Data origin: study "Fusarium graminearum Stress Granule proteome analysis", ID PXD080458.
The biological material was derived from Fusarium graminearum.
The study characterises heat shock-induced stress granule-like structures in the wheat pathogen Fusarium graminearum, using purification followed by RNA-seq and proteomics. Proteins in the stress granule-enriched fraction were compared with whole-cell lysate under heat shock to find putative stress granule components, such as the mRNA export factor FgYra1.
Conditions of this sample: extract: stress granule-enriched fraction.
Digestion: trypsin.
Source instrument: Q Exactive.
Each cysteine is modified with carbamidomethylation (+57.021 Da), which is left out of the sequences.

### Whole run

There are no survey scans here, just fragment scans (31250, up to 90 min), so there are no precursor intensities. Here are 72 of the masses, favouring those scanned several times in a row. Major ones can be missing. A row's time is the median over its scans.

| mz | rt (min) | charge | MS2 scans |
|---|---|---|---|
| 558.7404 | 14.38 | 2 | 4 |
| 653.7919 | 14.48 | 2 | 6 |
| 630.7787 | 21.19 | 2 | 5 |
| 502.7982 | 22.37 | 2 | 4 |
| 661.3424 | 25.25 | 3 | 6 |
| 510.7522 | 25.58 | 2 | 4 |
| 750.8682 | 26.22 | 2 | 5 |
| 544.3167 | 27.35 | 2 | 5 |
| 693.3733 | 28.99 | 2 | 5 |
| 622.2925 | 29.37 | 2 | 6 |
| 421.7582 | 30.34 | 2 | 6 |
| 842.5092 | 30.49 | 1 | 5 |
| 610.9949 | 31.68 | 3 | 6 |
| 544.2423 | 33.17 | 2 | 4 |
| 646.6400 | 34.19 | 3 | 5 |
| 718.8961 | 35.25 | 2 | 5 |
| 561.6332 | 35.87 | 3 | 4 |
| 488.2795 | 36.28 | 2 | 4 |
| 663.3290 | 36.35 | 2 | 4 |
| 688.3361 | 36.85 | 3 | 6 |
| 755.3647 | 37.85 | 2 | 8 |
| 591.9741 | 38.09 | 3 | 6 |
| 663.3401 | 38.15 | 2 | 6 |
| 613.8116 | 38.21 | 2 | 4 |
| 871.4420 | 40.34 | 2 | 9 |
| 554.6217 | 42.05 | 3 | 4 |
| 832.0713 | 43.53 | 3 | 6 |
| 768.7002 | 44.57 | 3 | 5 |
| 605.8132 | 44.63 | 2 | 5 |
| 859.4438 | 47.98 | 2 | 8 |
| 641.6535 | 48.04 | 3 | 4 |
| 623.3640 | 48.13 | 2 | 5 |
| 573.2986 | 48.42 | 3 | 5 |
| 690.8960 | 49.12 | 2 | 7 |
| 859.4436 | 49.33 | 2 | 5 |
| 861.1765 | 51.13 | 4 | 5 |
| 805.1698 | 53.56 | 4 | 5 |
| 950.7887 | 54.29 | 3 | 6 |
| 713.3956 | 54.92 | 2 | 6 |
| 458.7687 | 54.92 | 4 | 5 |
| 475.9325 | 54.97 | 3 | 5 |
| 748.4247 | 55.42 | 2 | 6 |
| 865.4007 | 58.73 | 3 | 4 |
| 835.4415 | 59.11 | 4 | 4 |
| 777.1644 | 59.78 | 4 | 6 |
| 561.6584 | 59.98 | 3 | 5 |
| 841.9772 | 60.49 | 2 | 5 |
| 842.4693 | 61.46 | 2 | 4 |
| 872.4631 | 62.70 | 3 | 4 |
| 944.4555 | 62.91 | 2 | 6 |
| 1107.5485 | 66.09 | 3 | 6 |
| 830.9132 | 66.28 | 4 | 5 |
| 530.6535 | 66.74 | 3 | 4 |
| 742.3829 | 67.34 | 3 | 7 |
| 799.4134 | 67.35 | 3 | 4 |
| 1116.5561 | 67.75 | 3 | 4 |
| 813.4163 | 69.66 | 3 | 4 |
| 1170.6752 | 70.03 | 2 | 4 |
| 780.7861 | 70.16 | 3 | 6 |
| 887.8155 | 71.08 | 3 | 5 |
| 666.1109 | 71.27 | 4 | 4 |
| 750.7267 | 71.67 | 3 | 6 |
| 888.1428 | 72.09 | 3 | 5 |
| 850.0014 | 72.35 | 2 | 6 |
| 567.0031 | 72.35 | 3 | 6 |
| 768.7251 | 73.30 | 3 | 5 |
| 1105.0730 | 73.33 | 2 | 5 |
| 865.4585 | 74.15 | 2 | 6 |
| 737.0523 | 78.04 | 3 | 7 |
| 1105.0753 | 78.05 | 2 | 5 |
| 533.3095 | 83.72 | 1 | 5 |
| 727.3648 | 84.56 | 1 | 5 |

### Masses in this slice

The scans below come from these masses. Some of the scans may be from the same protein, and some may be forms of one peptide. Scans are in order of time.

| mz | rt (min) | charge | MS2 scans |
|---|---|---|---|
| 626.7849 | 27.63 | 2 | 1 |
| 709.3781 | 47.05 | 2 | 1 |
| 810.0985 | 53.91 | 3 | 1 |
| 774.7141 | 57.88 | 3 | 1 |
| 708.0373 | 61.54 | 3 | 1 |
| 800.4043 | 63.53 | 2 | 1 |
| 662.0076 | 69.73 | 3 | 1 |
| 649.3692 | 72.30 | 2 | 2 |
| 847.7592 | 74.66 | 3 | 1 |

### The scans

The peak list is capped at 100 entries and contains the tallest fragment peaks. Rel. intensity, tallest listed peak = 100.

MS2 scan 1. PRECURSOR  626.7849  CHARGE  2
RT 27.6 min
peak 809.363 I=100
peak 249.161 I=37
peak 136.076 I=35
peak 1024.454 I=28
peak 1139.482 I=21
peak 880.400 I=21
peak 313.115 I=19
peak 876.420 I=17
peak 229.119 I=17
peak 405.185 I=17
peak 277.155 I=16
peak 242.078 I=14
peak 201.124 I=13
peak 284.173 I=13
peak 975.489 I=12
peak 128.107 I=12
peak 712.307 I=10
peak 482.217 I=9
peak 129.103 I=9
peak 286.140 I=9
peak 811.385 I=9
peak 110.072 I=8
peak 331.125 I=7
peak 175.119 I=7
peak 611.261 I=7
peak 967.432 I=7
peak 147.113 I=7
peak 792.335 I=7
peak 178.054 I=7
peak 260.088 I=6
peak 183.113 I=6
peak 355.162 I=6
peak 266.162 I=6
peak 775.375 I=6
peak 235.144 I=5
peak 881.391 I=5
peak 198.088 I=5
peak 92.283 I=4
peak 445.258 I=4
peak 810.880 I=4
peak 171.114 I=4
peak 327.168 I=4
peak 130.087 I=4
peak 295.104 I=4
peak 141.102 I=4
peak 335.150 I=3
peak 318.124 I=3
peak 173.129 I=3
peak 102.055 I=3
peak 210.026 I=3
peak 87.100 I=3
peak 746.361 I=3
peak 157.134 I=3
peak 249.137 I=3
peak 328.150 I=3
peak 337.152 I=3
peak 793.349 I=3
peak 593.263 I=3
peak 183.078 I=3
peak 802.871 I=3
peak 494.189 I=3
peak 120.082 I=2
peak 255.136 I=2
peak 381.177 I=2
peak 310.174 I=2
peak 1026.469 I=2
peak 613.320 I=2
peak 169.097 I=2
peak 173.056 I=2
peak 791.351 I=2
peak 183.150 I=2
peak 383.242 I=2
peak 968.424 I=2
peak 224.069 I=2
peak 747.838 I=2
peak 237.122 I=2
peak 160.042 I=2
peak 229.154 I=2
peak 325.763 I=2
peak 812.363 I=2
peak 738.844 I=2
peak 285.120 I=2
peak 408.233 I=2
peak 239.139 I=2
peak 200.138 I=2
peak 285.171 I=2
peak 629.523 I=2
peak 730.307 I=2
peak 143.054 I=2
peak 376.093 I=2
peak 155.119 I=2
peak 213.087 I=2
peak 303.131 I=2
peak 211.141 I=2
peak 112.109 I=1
Sequences that fit: {"IDGSAPTEFCR": "99%"}
Identified fragments: Imm-E at 102.055; Imm-F at 120.082; int AP-CO at 141.102; int AP at 169.097; int DG at 173.056; y1 at 175.119; a2 at 201.124; b2 at 229.119; int DGS-H2O at 242.078; int DGS at 260.088; b3 at 286.140; y2-NH3 at 318.124; int PTE at 328.150; int DGSA at 331.125; y2 at 335.150; b4-H2O at 355.162; y6++ at 405.185; y3 at 482.217; y4 at 611.261; y5 at 712.307; y6-H2O at 791.351; y6-NH3 at 792.335; y6 at 809.363; y7 at 880.400; y8 at 967.432; y9 at 1024.454; y10 at 1139.482
Looks chimeric with: LYVTYNDVHK [z=2] - y1 at 147.113; b2 at 277.155; y2 at 284.173; y3 at 383.242; y6 at 775.375; y7 at 876.420; y8 at 975.489

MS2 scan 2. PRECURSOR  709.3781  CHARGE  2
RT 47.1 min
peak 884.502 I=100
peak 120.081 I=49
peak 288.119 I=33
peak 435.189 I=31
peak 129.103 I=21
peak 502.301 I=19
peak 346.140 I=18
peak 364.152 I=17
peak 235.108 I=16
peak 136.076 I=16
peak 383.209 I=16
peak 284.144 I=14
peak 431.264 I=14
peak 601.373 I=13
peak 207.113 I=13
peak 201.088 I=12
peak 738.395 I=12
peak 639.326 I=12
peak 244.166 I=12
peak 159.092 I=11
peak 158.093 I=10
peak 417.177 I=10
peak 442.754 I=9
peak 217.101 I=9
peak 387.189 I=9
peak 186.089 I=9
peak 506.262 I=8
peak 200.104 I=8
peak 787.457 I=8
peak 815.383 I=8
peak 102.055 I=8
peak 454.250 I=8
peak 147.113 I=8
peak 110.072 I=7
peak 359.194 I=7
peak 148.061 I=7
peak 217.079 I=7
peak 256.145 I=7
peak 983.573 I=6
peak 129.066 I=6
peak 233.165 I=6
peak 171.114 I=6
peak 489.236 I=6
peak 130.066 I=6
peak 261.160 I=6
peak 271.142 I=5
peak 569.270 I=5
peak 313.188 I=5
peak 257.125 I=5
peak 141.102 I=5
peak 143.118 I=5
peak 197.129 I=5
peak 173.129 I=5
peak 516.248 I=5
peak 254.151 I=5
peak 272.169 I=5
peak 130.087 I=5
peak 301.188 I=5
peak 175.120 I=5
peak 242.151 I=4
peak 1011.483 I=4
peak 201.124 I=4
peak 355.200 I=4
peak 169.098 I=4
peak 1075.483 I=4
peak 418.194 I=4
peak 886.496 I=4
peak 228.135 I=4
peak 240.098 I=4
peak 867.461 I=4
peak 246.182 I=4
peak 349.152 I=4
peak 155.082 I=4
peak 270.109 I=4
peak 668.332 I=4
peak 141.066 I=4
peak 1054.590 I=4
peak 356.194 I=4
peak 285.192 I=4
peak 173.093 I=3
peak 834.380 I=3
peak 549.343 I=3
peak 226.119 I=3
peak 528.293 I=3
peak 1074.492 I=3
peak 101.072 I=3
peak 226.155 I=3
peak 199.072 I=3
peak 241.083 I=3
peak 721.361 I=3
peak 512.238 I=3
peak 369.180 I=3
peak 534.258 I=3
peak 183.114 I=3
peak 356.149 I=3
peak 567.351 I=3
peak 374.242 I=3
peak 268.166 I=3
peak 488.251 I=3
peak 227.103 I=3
Sequences that fit: {"FSEAVPWVAGQVK": "99%"}
Identified fragments: Imm-Q at 101.072; Imm-E at 102.055; Imm-F at 120.081; int AG at 129.066; y1-H2O at 129.103; y1-NH3 at 130.087; int AV-CO at 143.118; y1 at 147.113; int GQ-CO at 158.093; Imm-W at 159.092; int AV at 171.114; int EA-CO at 173.093; int GQ at 186.089; int VP at 197.129; int EA at 201.088; a2 at 207.113; b2-H2O at 217.101; int QV at 228.135; b2 at 235.108; y2 at 246.182; int AGQ at 257.125; int AVP at 268.166; int SEA-H2O at 270.109; int SEA at 288.119; y6++ at 301.188; b3-H2O at 346.140; int VAGQ at 356.194; b3 at 364.152; y3 at 374.242; int VPW at 383.209; int SEAV at 387.189; b4-H2O at 417.177; y4 at 431.264; b4 at 435.189; y8++ at 442.754; int AVPW at 454.250; y5 at 502.301; a5 at 506.262; b5-H2O at 516.248; b5 at 534.258; y6 at 601.373; int PWVAGQ at 639.326; y8 at 884.502; y9 at 983.573

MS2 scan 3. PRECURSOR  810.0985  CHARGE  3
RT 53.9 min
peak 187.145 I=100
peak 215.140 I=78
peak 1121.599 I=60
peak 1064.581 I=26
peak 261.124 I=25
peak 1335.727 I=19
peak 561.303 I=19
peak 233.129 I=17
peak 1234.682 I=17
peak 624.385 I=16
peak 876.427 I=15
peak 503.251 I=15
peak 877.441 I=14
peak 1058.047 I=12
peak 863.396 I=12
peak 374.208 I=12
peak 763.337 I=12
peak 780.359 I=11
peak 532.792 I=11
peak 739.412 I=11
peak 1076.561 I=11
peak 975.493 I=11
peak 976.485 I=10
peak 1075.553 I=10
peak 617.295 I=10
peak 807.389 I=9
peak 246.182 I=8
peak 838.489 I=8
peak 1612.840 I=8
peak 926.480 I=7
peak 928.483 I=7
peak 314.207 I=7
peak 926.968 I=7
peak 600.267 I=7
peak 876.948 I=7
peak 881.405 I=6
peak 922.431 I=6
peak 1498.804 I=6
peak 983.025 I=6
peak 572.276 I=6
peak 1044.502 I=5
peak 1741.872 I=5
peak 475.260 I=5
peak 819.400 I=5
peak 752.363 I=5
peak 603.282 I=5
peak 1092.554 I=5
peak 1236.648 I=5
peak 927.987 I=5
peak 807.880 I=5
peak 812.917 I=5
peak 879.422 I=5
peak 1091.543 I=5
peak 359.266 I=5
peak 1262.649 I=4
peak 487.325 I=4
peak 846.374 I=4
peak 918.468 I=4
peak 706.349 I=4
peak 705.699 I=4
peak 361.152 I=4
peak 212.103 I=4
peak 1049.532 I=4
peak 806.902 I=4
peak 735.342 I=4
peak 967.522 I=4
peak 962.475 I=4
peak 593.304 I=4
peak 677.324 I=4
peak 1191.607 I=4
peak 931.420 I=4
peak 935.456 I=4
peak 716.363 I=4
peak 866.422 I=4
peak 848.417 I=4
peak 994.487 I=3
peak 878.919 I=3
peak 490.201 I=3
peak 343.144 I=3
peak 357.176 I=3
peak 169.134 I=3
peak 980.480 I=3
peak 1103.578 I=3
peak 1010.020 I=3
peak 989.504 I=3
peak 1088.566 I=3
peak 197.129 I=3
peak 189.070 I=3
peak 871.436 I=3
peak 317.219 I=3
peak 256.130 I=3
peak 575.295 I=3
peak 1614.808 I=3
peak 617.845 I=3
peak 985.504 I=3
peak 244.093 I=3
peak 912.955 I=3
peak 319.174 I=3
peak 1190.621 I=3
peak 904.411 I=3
Sequences that fit: {"TIVPYLENYTIGPEVDHQIVK": "99%"}
Identified fragments: a2 at 187.145; b2-H2O at 197.129; b2 at 215.140; int PY-CO at 233.129; int EN at 244.093; y2 at 246.182; int PY at 261.124; b3 at 314.207; int LEN at 357.176; y3 at 359.266; int PYL at 374.208; y8-H2O++ at 475.260; y4 at 487.325; int PYLE at 503.251; y9++ at 532.792; y10++ at 561.303; int PYLEN at 617.295; y11++ at 617.845; y5 at 624.385; y18+++ at 705.699; y6 at 739.412; int PYLENY at 780.359; y7 at 838.489; y15++ at 871.436; y16++ at 927.987; y16++ M+1 at 928.483; b17-H2O++ at 962.475; y8 at 967.522; y18-NH3++ at 1049.532; y18++ at 1058.047; y9 at 1064.581; b9-H2O at 1075.553; b9-H2O M+1 at 1076.561; y10-H2O at 1103.578; y10 at 1121.599; y11 at 1234.682; y12 at 1335.727; y13 at 1498.804; y14 at 1612.840; y15 at 1741.872

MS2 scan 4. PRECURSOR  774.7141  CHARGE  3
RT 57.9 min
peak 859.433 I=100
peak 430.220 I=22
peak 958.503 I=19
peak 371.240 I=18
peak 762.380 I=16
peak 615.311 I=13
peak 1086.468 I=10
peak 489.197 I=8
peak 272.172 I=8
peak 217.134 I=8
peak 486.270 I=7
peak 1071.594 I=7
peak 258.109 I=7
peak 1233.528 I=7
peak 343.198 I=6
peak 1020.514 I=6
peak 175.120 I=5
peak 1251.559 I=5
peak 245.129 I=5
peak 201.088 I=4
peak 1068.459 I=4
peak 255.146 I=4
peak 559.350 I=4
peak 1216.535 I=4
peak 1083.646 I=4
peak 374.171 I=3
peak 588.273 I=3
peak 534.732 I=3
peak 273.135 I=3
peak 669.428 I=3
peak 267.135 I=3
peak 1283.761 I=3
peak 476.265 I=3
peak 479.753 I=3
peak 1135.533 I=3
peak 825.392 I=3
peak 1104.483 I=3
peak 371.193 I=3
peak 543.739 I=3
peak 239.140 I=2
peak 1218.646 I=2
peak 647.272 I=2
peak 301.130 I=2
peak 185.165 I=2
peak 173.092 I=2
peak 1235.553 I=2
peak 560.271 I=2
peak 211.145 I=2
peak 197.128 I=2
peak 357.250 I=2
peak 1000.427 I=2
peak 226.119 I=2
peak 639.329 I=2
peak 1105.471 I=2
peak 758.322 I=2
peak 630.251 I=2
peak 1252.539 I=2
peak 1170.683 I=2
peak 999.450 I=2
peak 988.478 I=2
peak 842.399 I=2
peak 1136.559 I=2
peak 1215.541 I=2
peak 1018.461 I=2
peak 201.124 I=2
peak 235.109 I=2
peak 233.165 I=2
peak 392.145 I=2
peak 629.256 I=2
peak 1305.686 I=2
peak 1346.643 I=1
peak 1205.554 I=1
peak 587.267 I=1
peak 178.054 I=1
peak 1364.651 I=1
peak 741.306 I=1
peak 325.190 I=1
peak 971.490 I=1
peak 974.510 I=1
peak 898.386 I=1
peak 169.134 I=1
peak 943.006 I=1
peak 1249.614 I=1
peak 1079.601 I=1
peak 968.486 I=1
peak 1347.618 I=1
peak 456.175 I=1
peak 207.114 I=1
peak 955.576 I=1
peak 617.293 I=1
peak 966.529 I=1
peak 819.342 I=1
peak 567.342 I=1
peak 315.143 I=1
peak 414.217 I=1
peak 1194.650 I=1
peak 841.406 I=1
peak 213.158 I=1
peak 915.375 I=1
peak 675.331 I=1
Sequences that fit: {"AEGISEGNTGTSFIVPFEDVPR": "99%"}
Identified fragments: int VP-CO at 169.134; a2 at 173.092; y1 at 175.120; int IV-CO at 185.165; int VP at 197.128; b2 at 201.088; int IS at 201.124; int SF-CO at 207.114; int IV at 213.158; int PF-CO at 217.134; int SF at 235.109; int PF at 245.129; y2-NH3 at 255.146; b3 at 258.109; y2 at 272.172; a4 at 343.198; b4 at 371.193; y3 at 371.240; int PFE at 374.171; int FED at 392.145; y7++ at 430.220; y8++ at 479.753; y4 at 486.270; int PFED at 489.197; b6 at 587.267; y5 at 615.311; b8-NH3 at 741.306; y6 at 762.380; y7-NH3 at 842.399; y7 at 859.433; b10-H2O at 898.386; y8 at 958.503; b11-NH3 at 1000.427; y9 at 1071.594; b12-H2O at 1086.468; b12 at 1104.483; y10 at 1218.646; b13 at 1251.559; y11 at 1305.686; b14-NH3 at 1347.618

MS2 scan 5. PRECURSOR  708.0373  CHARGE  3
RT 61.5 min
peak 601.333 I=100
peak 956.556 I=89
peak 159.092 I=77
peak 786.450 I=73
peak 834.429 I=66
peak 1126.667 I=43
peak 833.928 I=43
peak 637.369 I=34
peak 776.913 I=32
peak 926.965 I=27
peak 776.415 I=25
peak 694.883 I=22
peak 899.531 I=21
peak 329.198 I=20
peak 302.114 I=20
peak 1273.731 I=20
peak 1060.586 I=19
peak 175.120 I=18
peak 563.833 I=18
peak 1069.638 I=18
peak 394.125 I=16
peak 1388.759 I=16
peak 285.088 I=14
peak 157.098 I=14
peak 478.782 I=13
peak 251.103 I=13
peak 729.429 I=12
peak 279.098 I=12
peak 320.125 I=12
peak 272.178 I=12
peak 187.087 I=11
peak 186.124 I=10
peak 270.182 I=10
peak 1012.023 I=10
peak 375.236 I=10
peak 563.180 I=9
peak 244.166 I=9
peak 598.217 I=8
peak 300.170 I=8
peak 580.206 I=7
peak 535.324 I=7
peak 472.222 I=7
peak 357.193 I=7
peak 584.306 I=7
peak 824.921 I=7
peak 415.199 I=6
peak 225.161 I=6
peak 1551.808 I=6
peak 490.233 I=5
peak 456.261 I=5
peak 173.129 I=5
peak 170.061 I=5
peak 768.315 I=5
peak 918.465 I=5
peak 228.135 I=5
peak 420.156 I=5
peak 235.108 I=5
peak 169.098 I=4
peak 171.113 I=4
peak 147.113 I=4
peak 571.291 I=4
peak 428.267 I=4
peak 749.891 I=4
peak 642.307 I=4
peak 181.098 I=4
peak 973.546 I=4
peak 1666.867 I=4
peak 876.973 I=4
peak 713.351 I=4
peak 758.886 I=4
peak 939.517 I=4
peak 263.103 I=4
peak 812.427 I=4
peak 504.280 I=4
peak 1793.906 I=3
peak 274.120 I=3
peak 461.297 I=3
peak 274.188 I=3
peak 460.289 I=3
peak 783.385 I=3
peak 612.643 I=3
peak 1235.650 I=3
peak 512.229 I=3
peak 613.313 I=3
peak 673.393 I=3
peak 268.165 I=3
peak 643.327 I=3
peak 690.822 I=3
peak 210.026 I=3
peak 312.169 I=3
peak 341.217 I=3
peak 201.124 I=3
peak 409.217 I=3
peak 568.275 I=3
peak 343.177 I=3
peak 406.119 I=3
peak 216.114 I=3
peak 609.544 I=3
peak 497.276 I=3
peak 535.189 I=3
Sequences that fit: {"VGLWDYDFGLGLGKPETVR": "99%"}
Identified fragments: b2 at 157.098; Imm-W at 159.092; int GL at 171.113; int TV-CO at 173.129; y1 at 175.120; int GK at 186.124; int TV at 201.124; int GLG at 228.135; int DF-CO at 235.108; int DY-CO at 251.103; int DF at 263.103; b3 at 270.182; int LW-CO at 272.178; int WD-CO at 274.120; y2 at 274.188; int DY at 279.098; int LW at 300.170; int WD at 302.114; int DFG at 320.125; int GLGL at 341.217; int GLW at 357.193; y3 at 375.236; int DYD at 394.125; int LWD at 415.199; a4 at 428.267; b4 at 456.261; int GLWD at 472.222; y9++ at 478.782; y4 at 504.280; y10++ at 535.324; y11++ at 563.833; b5 at 571.291; int WDYD at 580.206; y5-NH3 at 584.306; y5 at 601.333; y12++ at 637.369; y13++ at 694.883; y6 at 729.429; y14++ at 776.415; y14++ M+1 at 776.913; y7 at 786.450; y15-H2O++ at 824.921; y15++ at 833.928; y15++ M+1 at 834.429; y8 at 899.531; y16++ at 926.965; y9 at 956.556; y18++ at 1012.023; y10 at 1069.638; y11 at 1126.667; y12 at 1273.731; y13 at 1388.759

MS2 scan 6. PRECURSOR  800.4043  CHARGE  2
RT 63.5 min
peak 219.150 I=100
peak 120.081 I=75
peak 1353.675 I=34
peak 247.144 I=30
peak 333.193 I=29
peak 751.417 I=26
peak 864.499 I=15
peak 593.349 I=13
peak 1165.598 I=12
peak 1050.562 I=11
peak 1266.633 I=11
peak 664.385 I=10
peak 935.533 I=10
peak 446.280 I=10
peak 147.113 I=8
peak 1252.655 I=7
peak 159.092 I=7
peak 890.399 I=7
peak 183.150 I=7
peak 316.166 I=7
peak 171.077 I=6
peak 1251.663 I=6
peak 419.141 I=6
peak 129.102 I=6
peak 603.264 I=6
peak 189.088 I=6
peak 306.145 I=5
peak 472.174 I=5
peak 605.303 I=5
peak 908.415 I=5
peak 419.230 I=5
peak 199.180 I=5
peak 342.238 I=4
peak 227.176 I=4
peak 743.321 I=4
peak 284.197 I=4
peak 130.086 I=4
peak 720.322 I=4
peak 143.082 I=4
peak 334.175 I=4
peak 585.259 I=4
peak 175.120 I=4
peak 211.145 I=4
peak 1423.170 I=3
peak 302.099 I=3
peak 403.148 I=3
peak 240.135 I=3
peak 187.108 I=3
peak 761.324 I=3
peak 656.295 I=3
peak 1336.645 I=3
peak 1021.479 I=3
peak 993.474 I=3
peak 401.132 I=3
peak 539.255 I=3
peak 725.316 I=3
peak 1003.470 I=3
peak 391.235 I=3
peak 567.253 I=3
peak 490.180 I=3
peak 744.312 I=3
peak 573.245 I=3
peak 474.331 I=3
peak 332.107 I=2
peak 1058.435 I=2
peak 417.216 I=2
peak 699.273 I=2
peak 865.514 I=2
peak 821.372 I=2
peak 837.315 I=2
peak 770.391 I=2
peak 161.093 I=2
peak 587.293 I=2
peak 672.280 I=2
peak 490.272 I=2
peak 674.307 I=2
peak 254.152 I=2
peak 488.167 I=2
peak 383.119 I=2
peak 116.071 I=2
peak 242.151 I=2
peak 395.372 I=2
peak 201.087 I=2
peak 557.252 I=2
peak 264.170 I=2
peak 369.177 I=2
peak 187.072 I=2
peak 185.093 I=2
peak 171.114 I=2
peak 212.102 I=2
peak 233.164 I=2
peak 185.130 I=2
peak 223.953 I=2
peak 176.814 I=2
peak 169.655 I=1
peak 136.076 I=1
Sequences that fit: {"FVSTDDALSAFIWK": "99%"}
Identified fragments: Imm-F at 120.081; y1-H2O at 129.102; y1-NH3 at 130.086; y1 at 147.113; Imm-W at 159.092; int ST-CO at 161.093; int ST-H2O at 171.077; int AL at 185.130; int DA at 187.072; int VS at 187.108; int ST at 189.088; a2 at 219.150; b2 at 247.144; int DDA at 302.099; int SAF at 306.145; b3-H2O at 316.166; int TDD at 332.107; y2 at 333.193; b3 at 334.175; int TDDA at 403.148; b4-H2O at 417.216; int STDD at 419.141; int LSAF at 419.230; y3 at 446.280; y4 at 593.349; y5 at 664.385; y6 at 751.417; y7 at 864.499; y8 at 935.533; y9 at 1050.562; y10 at 1165.598; y11 at 1266.633; y12-NH3 at 1336.645; y12 at 1353.675

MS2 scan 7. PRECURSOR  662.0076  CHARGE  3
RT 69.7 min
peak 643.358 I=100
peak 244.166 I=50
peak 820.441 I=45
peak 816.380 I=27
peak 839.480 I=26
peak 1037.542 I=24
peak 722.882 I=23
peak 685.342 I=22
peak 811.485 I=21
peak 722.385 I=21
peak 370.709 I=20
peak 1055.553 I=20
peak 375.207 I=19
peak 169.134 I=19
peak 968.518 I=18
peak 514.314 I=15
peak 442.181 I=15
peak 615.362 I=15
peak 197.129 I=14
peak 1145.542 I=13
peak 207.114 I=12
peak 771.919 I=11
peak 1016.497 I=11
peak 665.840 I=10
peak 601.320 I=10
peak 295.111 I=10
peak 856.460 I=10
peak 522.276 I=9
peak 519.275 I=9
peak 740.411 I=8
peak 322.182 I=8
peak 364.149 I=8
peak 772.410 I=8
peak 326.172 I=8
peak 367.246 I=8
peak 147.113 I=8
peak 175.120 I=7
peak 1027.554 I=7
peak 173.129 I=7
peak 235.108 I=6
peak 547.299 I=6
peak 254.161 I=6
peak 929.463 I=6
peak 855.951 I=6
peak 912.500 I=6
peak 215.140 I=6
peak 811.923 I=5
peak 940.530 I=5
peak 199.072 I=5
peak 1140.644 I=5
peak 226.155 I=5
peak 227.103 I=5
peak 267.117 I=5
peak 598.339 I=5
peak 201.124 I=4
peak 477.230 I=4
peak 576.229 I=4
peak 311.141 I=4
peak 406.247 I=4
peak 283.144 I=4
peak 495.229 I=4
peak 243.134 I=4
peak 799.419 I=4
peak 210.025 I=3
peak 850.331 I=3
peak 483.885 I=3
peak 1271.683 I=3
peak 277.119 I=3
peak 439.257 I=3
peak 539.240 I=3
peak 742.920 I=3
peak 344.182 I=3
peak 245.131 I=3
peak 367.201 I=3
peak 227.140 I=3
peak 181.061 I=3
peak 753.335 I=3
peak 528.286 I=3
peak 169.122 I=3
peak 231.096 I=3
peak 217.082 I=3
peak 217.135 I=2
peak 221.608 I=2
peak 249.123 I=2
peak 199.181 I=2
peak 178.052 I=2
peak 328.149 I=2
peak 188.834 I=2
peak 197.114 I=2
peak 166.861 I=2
Sequences that fit: {"RPIFEPVESLMYFMPK": "99%"}
Identified fragments: y1 at 147.113; int PV-CO at 169.134; int SL-CO at 173.129; b3-H2O++ at 175.120; int PV at 197.129; int ES-H2O at 199.072; int SL at 201.124; int ES at 217.082; y2-H2O at 226.155; int EP at 227.103; y2-NH3 at 227.140; y2 at 244.166; int LM at 245.131; int FE-CO at 249.123; b2 at 254.161; int MY-CO at 267.117; int FE at 277.119; int YF-CO at 283.144; int MY at 295.111; int YF at 311.141; b5++ at 322.182; int EPV at 326.172; b3 at 367.246; b6++ at 370.709; y3 at 375.207; int MYF at 442.181; int SLMY at 495.229; b4 at 514.314; b9-H2O++ at 519.275; y4 at 522.276; b9++ at 528.286; a5 at 615.362; b5 at 643.358; y5 at 685.342; b6 at 740.411; a7 at 811.485; y6 at 816.380; b7 at 839.480; y7 at 929.463; a8 at 940.530; b8 at 968.518; y8 at 1016.497; a9 at 1027.554; b9-H2O at 1037.542; b9 at 1055.553; y9 at 1145.542

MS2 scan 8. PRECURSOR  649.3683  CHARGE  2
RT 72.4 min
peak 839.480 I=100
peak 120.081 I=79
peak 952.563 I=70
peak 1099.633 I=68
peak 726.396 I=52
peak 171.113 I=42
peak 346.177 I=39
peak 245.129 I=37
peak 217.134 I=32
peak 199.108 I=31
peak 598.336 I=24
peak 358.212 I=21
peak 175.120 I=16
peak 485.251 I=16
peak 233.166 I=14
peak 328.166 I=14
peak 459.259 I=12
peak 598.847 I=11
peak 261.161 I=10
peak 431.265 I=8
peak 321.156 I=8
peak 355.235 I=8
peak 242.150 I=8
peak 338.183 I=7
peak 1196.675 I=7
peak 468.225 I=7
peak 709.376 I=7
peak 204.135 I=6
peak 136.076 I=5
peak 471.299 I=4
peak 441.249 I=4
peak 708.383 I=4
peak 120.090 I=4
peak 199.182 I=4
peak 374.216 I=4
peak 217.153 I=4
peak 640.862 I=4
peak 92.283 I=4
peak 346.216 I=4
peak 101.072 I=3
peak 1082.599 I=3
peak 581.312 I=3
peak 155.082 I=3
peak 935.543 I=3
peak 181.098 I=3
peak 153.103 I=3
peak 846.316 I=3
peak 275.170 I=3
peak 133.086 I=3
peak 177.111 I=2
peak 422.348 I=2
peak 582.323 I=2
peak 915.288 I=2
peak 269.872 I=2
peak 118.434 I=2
Sequences that fit: {"TPFLLQLFYR": "99%"}
Identified fragments: Imm-Q at 101.072; Imm-F at 120.081; Imm-Y at 136.076; a2 at 171.113; y1 at 175.120; b2-H2O at 181.098; b2 at 199.108; int PF-CO at 217.134; int FL-CO at 233.166; int LQ at 242.150; int PF at 245.129; int FL at 261.161; y2-NH3 at 321.156; b3-H2O at 328.166; y2 at 338.183; b3 at 346.177; int LLQ at 355.235; int PFL at 358.212; a4 at 431.265; b4-H2O at 441.249; b4 at 459.259; y3-NH3 at 468.225; int PFLL at 471.299; y3 at 485.251; y4-NH3 at 581.312; y4 at 598.336; y9++ at 598.847; parent-NH3++ at 640.862; y5-NH3 at 709.376; y5 at 726.396; y6 at 839.480; y7-NH3 at 935.543; y7 at 952.563; y8-NH3 at 1082.599; y8 at 1099.633; y9 at 1196.675

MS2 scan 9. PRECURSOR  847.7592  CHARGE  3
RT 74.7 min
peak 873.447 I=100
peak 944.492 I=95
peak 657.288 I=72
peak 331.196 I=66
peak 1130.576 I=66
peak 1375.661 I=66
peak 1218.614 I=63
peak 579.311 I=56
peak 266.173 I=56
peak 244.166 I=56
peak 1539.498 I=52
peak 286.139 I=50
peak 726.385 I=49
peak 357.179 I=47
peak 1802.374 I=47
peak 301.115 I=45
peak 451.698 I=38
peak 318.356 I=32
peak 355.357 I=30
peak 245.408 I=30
Sequences that fit: {"ADVAGGDAVLTPVSASWAFFTFSPK": "90%"}
Identified fragments: y2 at 244.166; b3 at 286.139; int AGGD at 301.115; y3 at 331.196; b4 at 357.179; y5 at 579.311; b8 at 657.288; y6 at 726.385; y7 at 873.447; y8 at 944.492; y9 at 1130.576; y12 at 1375.661

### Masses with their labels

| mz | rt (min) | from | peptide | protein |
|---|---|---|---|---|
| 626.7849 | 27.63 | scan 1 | IDGSAPTEFCR | TRI101 |
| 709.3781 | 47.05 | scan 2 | FSEAVPWVAGQVK | TRI101 |
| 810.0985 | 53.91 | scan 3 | TIVPYLENYTIGPEVDHQIVK | TRI101 |
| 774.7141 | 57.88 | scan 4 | AEGISEGNTGTSFIVPFEDVPR | TRI101 |
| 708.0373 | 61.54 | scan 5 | VGLWDYDFGLGLGKPETVR | TRI101 |
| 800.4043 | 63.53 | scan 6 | FVSTDDALSAFIWK | TRI101 |
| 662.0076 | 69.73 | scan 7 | RPIFEPVESLMYFMPK | TRI101 |
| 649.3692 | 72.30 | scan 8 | TPFLLQLFYR | Histone deacetylase complex subunit SAP18 (A0A4U9ERS0) |
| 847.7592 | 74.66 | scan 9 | ADVAGGDAVLTPVSASWAFFTFSPK | TRI101 |

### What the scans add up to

- Scans 1, 2, 3, 4, 5, 6, 7 and 9: 8 peptides of Trichothecene 3-O-acetyltransferase (TRI101, E5KIE2, Gibberella zeae). These scans cover residues 49-83, 194-239, 258-271, 281-291 and 383-417 of its 451 residues.